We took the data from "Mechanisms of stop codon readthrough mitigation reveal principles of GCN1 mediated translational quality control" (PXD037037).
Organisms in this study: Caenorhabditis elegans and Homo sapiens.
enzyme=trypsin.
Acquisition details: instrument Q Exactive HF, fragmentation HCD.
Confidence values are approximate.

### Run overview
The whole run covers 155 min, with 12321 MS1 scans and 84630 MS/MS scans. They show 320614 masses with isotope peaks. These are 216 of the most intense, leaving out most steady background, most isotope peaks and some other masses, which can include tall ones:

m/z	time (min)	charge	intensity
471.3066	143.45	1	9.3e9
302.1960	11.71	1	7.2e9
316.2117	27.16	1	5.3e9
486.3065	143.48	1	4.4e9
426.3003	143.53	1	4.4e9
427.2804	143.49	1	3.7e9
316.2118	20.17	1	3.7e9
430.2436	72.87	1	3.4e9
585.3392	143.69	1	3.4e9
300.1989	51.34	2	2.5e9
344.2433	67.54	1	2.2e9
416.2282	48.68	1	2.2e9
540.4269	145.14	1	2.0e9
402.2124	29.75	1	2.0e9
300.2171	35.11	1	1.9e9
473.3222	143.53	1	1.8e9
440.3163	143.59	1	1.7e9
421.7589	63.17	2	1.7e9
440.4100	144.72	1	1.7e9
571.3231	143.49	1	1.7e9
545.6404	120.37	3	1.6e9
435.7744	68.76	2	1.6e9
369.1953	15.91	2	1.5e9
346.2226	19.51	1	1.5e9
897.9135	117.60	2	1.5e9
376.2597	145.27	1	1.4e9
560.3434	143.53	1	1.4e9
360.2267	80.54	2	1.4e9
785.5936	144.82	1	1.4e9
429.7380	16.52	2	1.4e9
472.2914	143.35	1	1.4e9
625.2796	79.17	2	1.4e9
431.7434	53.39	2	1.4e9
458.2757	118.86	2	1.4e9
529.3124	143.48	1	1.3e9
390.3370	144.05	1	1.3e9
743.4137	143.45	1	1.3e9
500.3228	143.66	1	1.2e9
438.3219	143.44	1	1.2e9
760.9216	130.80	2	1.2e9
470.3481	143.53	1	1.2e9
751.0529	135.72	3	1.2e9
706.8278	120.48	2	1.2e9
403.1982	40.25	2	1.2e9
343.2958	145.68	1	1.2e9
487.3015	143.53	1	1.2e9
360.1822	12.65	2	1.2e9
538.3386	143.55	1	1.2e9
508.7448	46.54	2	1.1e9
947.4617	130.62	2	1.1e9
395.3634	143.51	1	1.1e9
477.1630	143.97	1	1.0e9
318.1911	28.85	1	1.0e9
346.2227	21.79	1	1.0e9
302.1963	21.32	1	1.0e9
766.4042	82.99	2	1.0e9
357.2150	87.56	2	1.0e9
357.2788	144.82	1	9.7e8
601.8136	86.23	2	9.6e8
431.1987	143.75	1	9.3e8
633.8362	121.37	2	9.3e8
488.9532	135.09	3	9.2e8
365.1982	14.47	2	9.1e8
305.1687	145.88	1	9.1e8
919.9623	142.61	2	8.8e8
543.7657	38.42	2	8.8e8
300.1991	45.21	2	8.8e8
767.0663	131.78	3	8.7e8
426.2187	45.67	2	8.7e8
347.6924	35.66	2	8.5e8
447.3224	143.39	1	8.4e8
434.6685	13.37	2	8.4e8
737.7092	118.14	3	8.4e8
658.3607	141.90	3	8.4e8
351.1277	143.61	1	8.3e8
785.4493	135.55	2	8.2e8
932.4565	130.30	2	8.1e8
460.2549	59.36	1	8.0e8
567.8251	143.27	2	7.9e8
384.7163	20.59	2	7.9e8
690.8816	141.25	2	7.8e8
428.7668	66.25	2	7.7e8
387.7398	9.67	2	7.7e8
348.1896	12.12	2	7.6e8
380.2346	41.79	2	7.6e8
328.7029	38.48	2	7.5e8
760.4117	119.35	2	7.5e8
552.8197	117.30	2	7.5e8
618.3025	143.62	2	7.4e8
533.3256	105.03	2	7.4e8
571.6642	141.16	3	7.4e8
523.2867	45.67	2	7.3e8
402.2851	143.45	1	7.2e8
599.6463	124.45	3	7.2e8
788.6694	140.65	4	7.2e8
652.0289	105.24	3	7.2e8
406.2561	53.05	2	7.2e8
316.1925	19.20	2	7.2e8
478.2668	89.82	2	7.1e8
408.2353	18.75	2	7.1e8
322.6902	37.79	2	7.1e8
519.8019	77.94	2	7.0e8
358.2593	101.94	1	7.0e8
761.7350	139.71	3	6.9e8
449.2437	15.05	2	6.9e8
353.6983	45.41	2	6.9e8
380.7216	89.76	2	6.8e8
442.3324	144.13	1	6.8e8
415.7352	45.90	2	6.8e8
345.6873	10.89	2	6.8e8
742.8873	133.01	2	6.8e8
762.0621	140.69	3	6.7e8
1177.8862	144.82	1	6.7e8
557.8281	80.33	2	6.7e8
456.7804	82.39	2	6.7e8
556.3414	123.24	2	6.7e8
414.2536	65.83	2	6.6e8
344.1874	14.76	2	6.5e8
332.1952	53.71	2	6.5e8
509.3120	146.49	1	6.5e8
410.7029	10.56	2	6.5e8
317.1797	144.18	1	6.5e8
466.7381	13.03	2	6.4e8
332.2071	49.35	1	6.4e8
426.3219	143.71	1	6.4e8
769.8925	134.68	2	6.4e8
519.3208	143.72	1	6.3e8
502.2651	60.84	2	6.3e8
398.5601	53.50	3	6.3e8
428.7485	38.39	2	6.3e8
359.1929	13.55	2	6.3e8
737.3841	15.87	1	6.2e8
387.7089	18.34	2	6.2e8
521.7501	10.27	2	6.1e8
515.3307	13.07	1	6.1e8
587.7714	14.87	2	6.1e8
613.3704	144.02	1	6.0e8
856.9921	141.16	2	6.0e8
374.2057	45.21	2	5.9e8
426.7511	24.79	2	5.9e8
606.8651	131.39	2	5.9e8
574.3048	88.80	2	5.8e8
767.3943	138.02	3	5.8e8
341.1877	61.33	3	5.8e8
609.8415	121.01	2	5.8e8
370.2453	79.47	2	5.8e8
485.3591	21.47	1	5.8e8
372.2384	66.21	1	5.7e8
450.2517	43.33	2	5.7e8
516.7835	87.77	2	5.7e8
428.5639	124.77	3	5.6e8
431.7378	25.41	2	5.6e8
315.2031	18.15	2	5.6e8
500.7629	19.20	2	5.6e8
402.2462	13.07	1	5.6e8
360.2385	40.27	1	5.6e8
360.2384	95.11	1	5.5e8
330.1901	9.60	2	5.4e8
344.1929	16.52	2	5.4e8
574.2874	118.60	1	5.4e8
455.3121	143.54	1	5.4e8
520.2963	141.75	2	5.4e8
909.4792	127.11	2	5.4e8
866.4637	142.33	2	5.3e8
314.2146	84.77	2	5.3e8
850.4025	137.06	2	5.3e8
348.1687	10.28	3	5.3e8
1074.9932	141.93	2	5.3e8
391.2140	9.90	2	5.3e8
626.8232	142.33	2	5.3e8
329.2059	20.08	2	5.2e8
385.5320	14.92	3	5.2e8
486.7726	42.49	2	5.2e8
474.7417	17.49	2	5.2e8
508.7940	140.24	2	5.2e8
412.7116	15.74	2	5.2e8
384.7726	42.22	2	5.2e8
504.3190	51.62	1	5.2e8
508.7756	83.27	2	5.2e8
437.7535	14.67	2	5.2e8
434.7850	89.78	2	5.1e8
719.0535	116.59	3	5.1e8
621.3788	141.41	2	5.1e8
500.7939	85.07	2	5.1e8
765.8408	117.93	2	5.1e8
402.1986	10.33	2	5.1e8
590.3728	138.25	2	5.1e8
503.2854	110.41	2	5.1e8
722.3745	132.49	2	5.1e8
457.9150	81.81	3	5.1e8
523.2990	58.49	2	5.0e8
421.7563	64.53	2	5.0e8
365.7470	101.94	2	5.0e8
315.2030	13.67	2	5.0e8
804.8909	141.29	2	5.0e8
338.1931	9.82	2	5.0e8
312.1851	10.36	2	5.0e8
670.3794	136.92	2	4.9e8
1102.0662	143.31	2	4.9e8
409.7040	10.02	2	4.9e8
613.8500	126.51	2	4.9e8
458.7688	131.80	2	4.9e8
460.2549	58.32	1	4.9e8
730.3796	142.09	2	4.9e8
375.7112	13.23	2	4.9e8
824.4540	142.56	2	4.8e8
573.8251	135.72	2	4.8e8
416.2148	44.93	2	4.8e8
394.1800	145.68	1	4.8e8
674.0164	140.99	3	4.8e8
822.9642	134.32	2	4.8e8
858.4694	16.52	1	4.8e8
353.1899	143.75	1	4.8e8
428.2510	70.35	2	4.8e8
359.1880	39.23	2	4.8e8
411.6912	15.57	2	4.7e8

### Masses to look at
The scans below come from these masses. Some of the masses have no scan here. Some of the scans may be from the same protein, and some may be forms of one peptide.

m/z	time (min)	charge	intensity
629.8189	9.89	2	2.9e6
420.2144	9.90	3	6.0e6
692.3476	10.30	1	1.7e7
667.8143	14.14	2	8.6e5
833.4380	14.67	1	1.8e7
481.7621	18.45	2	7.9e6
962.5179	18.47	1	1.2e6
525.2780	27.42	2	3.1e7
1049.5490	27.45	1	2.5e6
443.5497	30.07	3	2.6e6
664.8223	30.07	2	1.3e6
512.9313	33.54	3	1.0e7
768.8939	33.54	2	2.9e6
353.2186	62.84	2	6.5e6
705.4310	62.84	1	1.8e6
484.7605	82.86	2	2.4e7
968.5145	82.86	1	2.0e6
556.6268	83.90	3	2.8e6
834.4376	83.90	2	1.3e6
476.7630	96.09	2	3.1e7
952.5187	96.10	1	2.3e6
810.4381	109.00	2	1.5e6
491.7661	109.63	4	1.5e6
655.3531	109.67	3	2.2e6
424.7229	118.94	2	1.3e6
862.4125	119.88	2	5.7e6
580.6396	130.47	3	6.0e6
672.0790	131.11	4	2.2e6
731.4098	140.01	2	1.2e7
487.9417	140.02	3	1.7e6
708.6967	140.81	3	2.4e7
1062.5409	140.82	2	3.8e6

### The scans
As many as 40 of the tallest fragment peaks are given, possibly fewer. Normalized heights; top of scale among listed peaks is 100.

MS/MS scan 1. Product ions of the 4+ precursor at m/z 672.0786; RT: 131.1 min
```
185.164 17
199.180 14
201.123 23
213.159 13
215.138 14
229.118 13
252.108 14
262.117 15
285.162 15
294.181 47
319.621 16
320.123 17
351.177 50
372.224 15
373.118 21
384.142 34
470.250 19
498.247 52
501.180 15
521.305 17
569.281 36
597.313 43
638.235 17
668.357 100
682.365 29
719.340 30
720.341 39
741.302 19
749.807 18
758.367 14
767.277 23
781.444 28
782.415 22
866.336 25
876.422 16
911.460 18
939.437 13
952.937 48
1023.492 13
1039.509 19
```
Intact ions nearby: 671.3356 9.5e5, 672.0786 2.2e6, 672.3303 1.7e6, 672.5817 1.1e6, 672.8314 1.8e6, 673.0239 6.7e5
Assignments:
mz,ion
201.12,int EV-CO
229.12,int EV
252.11,int NH
262.12,int NF
294.18,y2
351.18,b3
373.12,int PC[Carbamidomethyl]D
470.25,a4
498.25,b4
521.31,y4
597.31,b5
638.24,int PC[Carbamidomethyl]DQH
668.36,b6
758.37,y12-NH3++
767.28,int PC[Carbamidomethyl]DQHE
781.44,b7
782.42,y6
911.46,y7
952.94,y15++
1039.51,y8
Match: VNHFVALPC[Carbamidomethyl]DQHEVQENFNIFK
Reliability: fairly high

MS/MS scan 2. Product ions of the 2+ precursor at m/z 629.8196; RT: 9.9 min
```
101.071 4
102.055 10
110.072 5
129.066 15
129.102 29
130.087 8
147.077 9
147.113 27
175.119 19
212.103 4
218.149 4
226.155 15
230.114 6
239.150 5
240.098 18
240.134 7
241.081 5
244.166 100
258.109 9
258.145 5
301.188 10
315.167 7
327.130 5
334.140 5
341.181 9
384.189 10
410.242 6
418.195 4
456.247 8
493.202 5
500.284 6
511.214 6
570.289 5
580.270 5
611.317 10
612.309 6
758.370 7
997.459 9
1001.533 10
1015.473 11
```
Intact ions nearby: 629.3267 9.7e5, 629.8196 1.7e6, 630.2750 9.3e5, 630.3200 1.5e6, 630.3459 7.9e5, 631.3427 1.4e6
Assignments:
mz,ion
101.07,Imm-Q
102.06,a1
129.10,y1-H2O
130.09,y1-NH3
147.11,y1
226.16,y2-H2O
230.11,a2
240.10,b2-H2O
241.08,b2-NH3
244.17,y2
258.11,b2
327.13,b3-H2O
341.18,y3-H2O
418.20,int QSTT
456.25,y4
997.46,b9-H2O
1001.53,y9
1015.47,b9
Match: EQSTTQKPDPK
Reliability: fairly high

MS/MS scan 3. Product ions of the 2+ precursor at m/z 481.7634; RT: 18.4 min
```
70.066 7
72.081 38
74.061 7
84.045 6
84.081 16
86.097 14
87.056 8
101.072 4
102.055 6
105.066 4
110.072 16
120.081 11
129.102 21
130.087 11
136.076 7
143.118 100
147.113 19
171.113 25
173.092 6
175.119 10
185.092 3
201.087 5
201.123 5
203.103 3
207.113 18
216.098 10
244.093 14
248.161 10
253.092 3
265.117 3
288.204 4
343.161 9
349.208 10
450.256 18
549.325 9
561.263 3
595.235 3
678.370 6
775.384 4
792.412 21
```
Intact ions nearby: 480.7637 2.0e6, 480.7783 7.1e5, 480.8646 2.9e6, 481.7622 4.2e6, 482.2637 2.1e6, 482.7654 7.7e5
Assignments:
mz,ion
72.08,Imm-V
74.06,Imm-T
84.05,Imm-E-H2O
84.08,Imm-K-NH3
87.06,Imm-N
102.06,Imm-E
129.10,y1-H2O
130.09,y1-NH3
143.12,a2
147.11,y1
171.11,b2
185.09,int TT-H2O
201.12,int VT
203.10,int TT
216.10,int NE-CO
244.09,int NE
248.16,y2
343.16,int VNE
349.21,y3
450.26,y4
549.33,y5
678.37,y6
775.38,y7-NH3
792.41,y7
Match: AVNEVTTTK
Reliability: high

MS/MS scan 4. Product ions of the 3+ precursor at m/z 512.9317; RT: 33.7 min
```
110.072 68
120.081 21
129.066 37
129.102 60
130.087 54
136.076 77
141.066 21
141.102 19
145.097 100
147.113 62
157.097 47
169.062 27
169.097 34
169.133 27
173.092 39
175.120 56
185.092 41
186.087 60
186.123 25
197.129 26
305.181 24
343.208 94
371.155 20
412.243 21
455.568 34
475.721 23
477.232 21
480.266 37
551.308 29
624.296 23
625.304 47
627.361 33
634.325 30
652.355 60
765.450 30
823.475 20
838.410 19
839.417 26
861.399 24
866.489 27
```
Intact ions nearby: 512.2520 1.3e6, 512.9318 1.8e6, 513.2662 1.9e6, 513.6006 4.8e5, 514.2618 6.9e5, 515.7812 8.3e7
Assignments:
mz,ion
110.07,Imm-H
145.10,a2
173.09,b2
175.12,y1
343.21,y3
371.16,int PSGE
455.57,y13+++
480.27,y4
551.31,y5
634.33,y12++
652.36,y6
765.45,y7
866.49,y8
Match: TAPSGEQTLTAHPAR
Reliability: high

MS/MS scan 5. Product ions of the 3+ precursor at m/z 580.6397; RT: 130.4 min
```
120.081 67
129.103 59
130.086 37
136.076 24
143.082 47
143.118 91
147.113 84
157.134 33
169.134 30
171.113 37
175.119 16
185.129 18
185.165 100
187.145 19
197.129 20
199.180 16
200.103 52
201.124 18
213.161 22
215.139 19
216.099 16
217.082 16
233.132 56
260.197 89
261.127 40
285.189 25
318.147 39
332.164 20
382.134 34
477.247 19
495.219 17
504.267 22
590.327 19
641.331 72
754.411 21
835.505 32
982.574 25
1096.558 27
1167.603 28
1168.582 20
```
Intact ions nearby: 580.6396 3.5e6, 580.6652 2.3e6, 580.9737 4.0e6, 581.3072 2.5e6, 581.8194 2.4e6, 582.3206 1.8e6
Assignments:
mz,ion
129.10,y1-H2O
130.09,y1-NH3
143.08,b2
147.11,y1
200.10,b3
260.20,y2
318.15,int GIM[Oxidation]
332.16,int M[Oxidation]LA
382.13,int HED
495.22,int IHED
504.27,y4
641.33,y5
754.41,y6
1096.56,y9
1167.60,y10
Match: AAGIM[Oxidation]LANDLIHEDLK
Reliability: high

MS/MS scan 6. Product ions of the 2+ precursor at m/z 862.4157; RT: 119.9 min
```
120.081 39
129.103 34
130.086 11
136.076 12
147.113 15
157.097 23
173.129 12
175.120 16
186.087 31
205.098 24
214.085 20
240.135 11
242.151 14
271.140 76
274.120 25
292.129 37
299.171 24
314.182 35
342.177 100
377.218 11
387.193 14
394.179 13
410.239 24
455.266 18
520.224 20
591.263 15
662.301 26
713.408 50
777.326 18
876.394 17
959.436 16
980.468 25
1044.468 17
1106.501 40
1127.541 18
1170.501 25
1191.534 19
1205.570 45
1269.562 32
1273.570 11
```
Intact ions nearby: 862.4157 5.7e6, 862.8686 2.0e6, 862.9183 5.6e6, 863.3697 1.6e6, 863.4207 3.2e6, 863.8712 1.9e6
Assignments:
mz,ion
120.08,Imm-F
129.10,a2
130.09,y1-NH3
147.11,y1
157.10,b2
186.09,int NA
271.14,b3
299.17,int NAI
314.18,a4
342.18,b4
394.18,int VFM[Oxidation]
455.27,b5
520.22,y4
591.26,y5
662.30,y6
777.33,y7
876.39,y8
959.44,y9-CH4SO
1106.50,y10-CH4SO
1170.50,y10
1205.57,y11-CH4SO
1269.56,y11
Match: GVNAIVFM[Oxidation]VDAADEEK
Reliability: high

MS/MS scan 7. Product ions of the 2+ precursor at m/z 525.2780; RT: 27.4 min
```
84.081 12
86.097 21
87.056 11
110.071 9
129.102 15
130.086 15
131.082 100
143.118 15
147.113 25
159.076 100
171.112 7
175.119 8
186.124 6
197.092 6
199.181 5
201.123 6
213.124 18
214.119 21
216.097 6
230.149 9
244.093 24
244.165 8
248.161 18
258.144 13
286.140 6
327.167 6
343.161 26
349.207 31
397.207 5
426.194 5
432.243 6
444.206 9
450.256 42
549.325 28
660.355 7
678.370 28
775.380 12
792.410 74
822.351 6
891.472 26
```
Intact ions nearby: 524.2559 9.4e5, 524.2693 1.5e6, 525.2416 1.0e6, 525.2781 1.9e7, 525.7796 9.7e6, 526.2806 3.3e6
Compared with scan 3, the neutral mass is about 87.03 Da heavier. The peaks in common include that scan's y1, y2, y3, y4, y5, y6 and y7. Shifted by that mass: that scan's b2 to 258.14 (b3 here).
Assignments:
mz,ion
84.08,Imm-K-NH3
87.06,Imm-N
129.10,y1-H2O
130.09,y1-NH3
131.08,a2
143.12,int AV-CO
147.11,y1
159.08,b2
171.11,int AV
186.12,int VN-CO
201.12,int VT
214.12,int VN
216.10,int NE-CO
230.15,a3
244.09,int NE
248.16,y2
258.14,b3
343.16,int VNE
349.21,y3
432.24,y4-H2O
444.21,int NEVT
450.26,y4
549.33,y5
660.36,y6-H2O
678.37,y6
775.38,y7-NH3
792.41,y7
891.47,y8
Match: SAVNEVTTTK
Reliability: high

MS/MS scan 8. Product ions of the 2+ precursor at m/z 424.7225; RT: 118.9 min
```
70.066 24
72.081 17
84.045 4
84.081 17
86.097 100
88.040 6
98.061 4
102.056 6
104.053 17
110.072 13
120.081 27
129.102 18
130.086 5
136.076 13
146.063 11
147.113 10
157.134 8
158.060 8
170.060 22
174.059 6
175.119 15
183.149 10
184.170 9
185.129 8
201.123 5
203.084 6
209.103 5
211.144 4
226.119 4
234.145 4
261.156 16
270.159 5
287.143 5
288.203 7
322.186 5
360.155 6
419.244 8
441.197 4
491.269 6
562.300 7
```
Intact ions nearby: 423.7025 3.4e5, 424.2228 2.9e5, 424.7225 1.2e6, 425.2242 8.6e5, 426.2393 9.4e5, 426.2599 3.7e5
Assignments:
mz,ion
72.08,Imm-V
84.08,Imm-K-NH3
86.10,Imm-L/I
104.05,Imm-M
129.10,y1-H2O
130.09,y1-NH3
146.06,a1
147.11,y1
157.13,int LA-CO
174.06,b1
185.13,int LA
203.08,int AM
261.16,y2
287.14,b2
491.27,y4
562.30,y5
Match: [Acetyl]-MLAMVNK
Reliability: high

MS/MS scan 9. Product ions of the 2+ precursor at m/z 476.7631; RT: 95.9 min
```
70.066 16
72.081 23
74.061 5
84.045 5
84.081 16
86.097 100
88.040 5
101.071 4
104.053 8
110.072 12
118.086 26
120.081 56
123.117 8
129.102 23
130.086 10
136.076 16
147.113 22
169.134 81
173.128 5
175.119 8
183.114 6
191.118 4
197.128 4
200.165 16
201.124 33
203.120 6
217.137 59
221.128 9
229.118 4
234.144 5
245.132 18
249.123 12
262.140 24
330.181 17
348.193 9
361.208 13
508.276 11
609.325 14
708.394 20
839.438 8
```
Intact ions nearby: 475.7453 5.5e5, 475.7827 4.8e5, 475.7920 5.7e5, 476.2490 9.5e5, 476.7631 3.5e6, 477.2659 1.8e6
Assignments:
mz,ion
72.08,Imm-V
74.06,Imm-T
84.08,Imm-K-NH3
86.10,Imm-L/I
88.04,Imm-D
104.05,Imm-M
120.08,Imm-F
129.10,y1-H2O
130.09,y1-NH3
147.11,y1
173.13,int VT-CO
183.11,int VT-H2O
201.12,int VT
217.14,a2
221.13,int TF-CO
245.13,b2
249.12,int TF
262.14,y2
330.18,int VTF-H2O
348.19,int VTF
361.21,y3
508.28,y4
609.33,y5
708.39,y6
839.44,y7
Match: LMVTFVDK
Reliability: high

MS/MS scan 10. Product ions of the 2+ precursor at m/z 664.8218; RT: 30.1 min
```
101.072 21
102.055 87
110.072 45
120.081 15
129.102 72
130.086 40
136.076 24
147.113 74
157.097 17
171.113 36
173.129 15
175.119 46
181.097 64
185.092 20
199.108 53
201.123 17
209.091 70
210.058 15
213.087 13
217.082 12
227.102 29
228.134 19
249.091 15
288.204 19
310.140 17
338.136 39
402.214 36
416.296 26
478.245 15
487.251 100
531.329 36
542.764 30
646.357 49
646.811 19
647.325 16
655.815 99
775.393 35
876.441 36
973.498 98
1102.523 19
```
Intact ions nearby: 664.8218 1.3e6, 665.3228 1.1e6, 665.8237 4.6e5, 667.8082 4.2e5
Assignments:
mz,ion
102.06,a1
129.10,y1-H2O
130.09,y1-NH3
147.11,y1
199.11,a2
209.09,b2-H2O
227.10,b2
338.14,b3-H2O
416.30,y3
478.25,y8-H2O++
487.25,y8++
531.33,y4
542.76,y9-H2O++
646.36,y5
655.82,p-H2O++
775.39,y6
876.44,y7
973.50,y8
1102.52,y9
Match: EPEPTEDDRIK
Reliability: high

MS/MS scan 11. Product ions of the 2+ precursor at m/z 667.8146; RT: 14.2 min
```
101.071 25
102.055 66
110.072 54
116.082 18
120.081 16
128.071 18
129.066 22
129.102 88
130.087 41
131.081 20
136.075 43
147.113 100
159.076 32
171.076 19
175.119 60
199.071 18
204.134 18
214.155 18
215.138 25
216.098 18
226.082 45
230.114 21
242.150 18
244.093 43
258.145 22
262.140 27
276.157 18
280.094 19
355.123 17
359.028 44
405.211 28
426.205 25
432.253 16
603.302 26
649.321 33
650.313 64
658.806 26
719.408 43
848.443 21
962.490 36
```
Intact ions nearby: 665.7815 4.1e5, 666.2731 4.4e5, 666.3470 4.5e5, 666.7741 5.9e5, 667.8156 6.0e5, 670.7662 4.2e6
Assignments:
mz,ion
102.06,a1
129.10,y1-H2O
130.09,y1-NH3
147.11,y1
216.10,a2
226.08,b2-H2O
244.09,b2
258.15,y2-H2O
276.16,y2
355.12,b3-H2O
432.25,y3
603.30,y10++
658.81,p-H2O++
719.41,y6
848.44,y7
962.49,y8
Match: ENENESSLREK
Reliability: high

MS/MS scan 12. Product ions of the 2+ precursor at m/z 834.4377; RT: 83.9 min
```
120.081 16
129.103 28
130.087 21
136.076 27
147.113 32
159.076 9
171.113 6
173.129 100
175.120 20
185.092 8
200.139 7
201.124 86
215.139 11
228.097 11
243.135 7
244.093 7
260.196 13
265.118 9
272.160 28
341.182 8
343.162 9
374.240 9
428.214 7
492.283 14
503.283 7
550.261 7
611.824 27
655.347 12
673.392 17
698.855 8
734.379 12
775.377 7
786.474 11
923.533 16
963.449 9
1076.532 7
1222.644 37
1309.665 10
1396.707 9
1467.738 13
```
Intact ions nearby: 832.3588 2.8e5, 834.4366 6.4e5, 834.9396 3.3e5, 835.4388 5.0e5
Assignments:
mz,ion
129.10,y1-H2O
130.09,y1-NH3
147.11,y1
159.08,int AS
171.11,int LG
173.13,a2
185.09,int SP
201.12,b2
215.14,int IE-CO
243.14,int IE
244.09,int EN
260.20,y2
272.16,b3
341.18,b4-H2O
343.16,int ASSP
374.24,y3
428.21,b5-H2O
503.28,y4
550.26,int PSDHL
611.82,y11++
655.35,y12++
673.39,y6
698.86,y13++
734.38,y14++
786.47,y7
923.53,y8
1222.64,y11
1309.67,y12
1396.71,y13
1467.74,y14
Match: SIASSPSDHLGIENIK
Reliability: high

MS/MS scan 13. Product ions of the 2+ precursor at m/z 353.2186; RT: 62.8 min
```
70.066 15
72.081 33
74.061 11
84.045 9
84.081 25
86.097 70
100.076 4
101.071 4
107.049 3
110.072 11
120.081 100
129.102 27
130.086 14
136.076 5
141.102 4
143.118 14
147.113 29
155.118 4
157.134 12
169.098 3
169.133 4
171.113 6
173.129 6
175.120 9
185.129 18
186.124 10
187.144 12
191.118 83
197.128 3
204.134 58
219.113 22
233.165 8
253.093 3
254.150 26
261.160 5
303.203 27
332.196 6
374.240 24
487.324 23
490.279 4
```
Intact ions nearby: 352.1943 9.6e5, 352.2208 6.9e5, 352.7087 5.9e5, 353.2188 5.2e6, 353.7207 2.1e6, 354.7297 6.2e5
Assignments:
mz,ion
72.08,Imm-V
84.08,Imm-K-NH3
86.10,Imm-L/I
120.08,Imm-F
129.10,y1-H2O
130.09,y1-NH3
143.12,int AV-CO
147.11,y1
157.13,int LA-CO
171.11,int AV
185.13,int LA
186.12,y2-H2O
191.12,a2
204.13,y2
219.11,b2
233.17,int FL-CO
261.16,int FL
303.20,y3
332.20,b3
374.24,y4
487.32,y5
Match: AFLAVGK
Reliability: high

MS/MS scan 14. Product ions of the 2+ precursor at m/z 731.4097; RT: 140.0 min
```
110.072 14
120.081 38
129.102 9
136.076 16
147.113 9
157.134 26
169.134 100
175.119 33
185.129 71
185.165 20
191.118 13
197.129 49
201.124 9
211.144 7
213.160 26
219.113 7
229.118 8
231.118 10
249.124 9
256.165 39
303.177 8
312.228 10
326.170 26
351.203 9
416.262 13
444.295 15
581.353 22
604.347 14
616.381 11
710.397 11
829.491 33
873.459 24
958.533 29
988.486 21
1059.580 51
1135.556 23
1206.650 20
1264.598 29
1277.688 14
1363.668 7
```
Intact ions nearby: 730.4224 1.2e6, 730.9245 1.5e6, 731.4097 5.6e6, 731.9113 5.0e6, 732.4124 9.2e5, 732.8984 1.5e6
Assignments:
mz,ion
120.08,Imm-F
157.13,a2
175.12,y1
185.13,b2
191.12,int AF-CO
201.12,int SI
219.11,int AF
229.12,int EV
249.12,int FT
256.17,b3
303.18,y2
416.26,y3
616.38,y5
829.49,y7
958.53,y8
1059.58,y9
1206.65,y10
1277.69,y11
Match: LAAFTEVNSILQR
Reliability: high

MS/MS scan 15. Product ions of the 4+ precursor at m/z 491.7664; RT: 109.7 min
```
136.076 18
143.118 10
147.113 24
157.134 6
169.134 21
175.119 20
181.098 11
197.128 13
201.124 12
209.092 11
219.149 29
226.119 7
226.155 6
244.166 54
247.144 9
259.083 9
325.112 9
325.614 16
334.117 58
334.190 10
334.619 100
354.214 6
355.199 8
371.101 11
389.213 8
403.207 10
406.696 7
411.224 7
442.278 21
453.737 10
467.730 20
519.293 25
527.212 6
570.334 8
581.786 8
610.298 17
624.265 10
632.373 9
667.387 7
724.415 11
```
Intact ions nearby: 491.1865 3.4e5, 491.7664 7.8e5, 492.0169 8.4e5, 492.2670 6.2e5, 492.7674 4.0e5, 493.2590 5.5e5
Assignments:
mz,ion
147.11,y1
219.15,a2
226.16,y2-H2O
244.17,y2
247.14,b2
354.21,y3-H2O
355.20,y3-NH3
403.21,b7++
467.73,b8++
519.29,y4
581.79,b10++
610.30,b11++
632.37,y5
Match: FVQHVGHEIDGLIFQPK
Reliability: high

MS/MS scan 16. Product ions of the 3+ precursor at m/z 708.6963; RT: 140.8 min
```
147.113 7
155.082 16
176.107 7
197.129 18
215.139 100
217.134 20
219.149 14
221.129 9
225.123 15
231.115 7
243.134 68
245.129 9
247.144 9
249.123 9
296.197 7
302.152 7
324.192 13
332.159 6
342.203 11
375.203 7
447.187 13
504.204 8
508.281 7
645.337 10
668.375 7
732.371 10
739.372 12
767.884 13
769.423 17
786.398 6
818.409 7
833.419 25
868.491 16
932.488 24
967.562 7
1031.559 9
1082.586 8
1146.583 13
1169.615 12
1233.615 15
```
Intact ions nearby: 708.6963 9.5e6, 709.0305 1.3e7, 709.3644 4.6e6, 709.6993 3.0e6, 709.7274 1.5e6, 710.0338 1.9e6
Assignments:
mz,ion
147.11,y1
155.08,int GP
215.14,a2
217.13,int PF-CO
219.15,int VF-CO
221.13,int FT-CO
225.12,b2-H2O
231.12,int FT-H2O
243.13,b2
245.13,int PF
247.14,int VF
249.12,int FT
302.15,int GPF
324.19,b3-H2O
332.16,int PFS
342.20,b3
447.19,int PFSD
508.28,y4
645.34,y5
668.38,y6-CH4SO
732.37,y6
739.37,y13++
767.88,y14++
769.42,y7-CH4SO
818.41,y15++
833.42,y7
868.49,y8-CH4SO
932.49,y8
967.56,y9-CH4SO
1031.56,y9
1082.59,y10-CH4SO
1146.58,y10
1169.62,y11-CH4SO
1233.62,y11
Match: ELVFTGPFSDVVTSHM[Oxidation]TLK
Reliability: high

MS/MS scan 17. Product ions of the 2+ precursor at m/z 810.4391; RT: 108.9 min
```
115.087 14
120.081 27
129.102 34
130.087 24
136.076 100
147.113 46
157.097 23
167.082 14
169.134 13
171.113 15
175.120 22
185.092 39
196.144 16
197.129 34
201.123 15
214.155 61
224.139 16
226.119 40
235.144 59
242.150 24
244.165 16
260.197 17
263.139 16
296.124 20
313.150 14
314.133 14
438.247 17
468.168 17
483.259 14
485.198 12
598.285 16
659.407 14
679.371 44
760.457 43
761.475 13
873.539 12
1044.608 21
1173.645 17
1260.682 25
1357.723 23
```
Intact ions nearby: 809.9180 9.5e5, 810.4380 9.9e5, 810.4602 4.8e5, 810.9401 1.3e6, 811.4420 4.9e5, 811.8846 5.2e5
Assignments:
mz,ion
129.10,y1-H2O
130.09,y1-NH3
136.08,Imm-Y
147.11,y1
157.10,int PS-CO
167.08,int PS-H2O
185.09,int PS
235.14,a2
260.20,y2
263.14,b2
296.12,int PSE-H2O
314.13,int PSE
485.20,int PSEGN
598.29,int PSEGNI
659.41,y6
679.37,y13++
760.46,y7
873.54,y8
1044.61,y10
1173.65,y11
1260.68,y12
1357.72,y13
Match: VYPSEGNITANTLLK
Reliability: high

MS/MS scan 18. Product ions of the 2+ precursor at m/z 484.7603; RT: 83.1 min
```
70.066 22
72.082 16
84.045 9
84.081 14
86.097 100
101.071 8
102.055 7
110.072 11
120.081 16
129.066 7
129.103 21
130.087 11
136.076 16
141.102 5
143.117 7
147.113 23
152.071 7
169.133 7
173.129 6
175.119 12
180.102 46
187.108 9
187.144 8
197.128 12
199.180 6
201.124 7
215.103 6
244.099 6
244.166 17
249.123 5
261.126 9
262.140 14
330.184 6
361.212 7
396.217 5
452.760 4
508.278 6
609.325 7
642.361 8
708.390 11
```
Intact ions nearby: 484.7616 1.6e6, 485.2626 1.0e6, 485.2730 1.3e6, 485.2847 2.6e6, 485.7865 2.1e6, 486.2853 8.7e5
Against scan 9, the neutral mass is about 15.99 Da heavier. Recurring here: scan 9's y1, y2, y3, y4, y5 and y6. Moved by the same mass: that scan's b2 to 261.13.
Assignments:
mz,ion
72.08,Imm-V
84.08,Imm-K-NH3
86.10,Imm-L/I
120.08,Imm-F
129.10,y1-H2O
130.09,y1-NH3
147.11,y1
173.13,int VT-CO
187.11,int VD-CO
197.13,b2-CH4SO
201.12,int VT
215.10,int VD
249.12,int TF
261.13,b2
262.14,y2
361.21,y3
452.76,p-CH4SO++
508.28,y4
609.33,y5
708.39,y6
Match: LM[Oxidation]VTFVDK
Reliability: high

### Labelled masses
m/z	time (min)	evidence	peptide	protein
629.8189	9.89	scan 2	EQSTTQKPDPK	npp-3
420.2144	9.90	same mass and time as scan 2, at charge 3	EQSTTQKPDPK	npp-3
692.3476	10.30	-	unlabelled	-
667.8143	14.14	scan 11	ENENESSLREK	rsp-7
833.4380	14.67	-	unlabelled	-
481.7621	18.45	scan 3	AVNEVTTTK	sup-1
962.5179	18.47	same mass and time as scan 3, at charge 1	AVNEVTTTK	sup-1
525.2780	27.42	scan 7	SAVNEVTTTK	sup-1
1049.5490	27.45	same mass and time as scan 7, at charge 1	SAVNEVTTTK	sup-1
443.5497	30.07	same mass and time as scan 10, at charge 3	EPEPTEDDRIK	ascc-1
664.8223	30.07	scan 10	EPEPTEDDRIK	ascc-1
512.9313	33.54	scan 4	TAPSGEQTLTAHPAR	nola-3
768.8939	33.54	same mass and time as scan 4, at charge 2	TAPSGEQTLTAHPAR	nola-3
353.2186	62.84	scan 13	AFLAVGK	DB domain-containing protein (P90889)
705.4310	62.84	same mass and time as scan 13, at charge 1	AFLAVGK	DB domain-containing protein (P90889)
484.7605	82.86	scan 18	LM[Oxidation]VTFVDK	vpr-1
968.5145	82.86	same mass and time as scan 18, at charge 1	LM[Oxidation]VTFVDK	vpr-1
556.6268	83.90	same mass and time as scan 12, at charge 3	SIASSPSDHLGIENIK	npp-3
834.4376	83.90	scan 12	SIASSPSDHLGIENIK	npp-3
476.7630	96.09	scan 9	LMVTFVDK	vpr-1
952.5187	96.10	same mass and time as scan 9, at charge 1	LMVTFVDK	vpr-1
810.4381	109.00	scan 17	VYPSEGNITANTLLK	rsp-7
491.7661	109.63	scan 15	FVQHVGHEIDGLIFQPK	cel-1
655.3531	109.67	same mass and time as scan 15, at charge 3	FVQHVGHEIDGLIFQPK	cel-1
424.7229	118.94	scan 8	[Acetyl]-MLAMVNK	arl-8
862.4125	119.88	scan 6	GVNAIVFM[Oxidation]VDAADEEK	arl-8
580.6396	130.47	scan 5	AAGIM[Oxidation]LANDLIHEDLK	npp-3
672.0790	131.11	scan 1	VNHFVALPC[Carbamidomethyl]DQHEVQENFNIFK	ascc-1
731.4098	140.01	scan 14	LAAFTEVNSILQR	DB domain-containing protein (P90889)
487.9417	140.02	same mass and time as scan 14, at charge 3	LAAFTEVNSILQR	DB domain-containing protein (P90889)
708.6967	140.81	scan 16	ELVFTGPFSDVVTSHM[Oxidation]TLK	vpr-1
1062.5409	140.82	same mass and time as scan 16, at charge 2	ELVFTGPFSDVVTSHM[Oxidation]TLK	vpr-1

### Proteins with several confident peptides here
- Scans 1 and 10: 2 peptides of K Homology domain-containing protein (ascc-1, A9Z1L6). These scans cover residues 84-94 and 176-197 of its 393 residues.
- Scans 2, 5 and 12: 3 peptides of Nuclear Pore complex Protein (npp-3, Q21436). These scans cover residues 301-316, 389-399 and 1446-1461 of its 1696 residues.
- Scans 3 and 7: 2 peptides of Protein SUP-1 (sup-1, Q9XWU2). These scans cover residues 25-34 of its 103 residues.
- Scans 6 and 8: 2 peptides of ADP-ribosylation factor-like protein 8B (arl-8, G5EDC6). These scans cover residues 1-7 and 88-103 of its 185 residues.
- Scans 9, 16 and 18: 2 peptides of Major sperm protein (vpr-1, O44782). These scans cover residues 15-33 and 120-127 of its 245 residues.
- Scans 11 and 17: 2 peptides of Probable splicing factor, arginine/serine-rich 7 (rsp-7, O01159). These scans cover residues 41-55 and 400-410 of its 452 residues.
- Scans 13 and 14: 2 peptides of DB domain-containing protein (CELE_F55H12.4, P90889). These scans cover residues 104-116 and 125-131 of its 208 residues.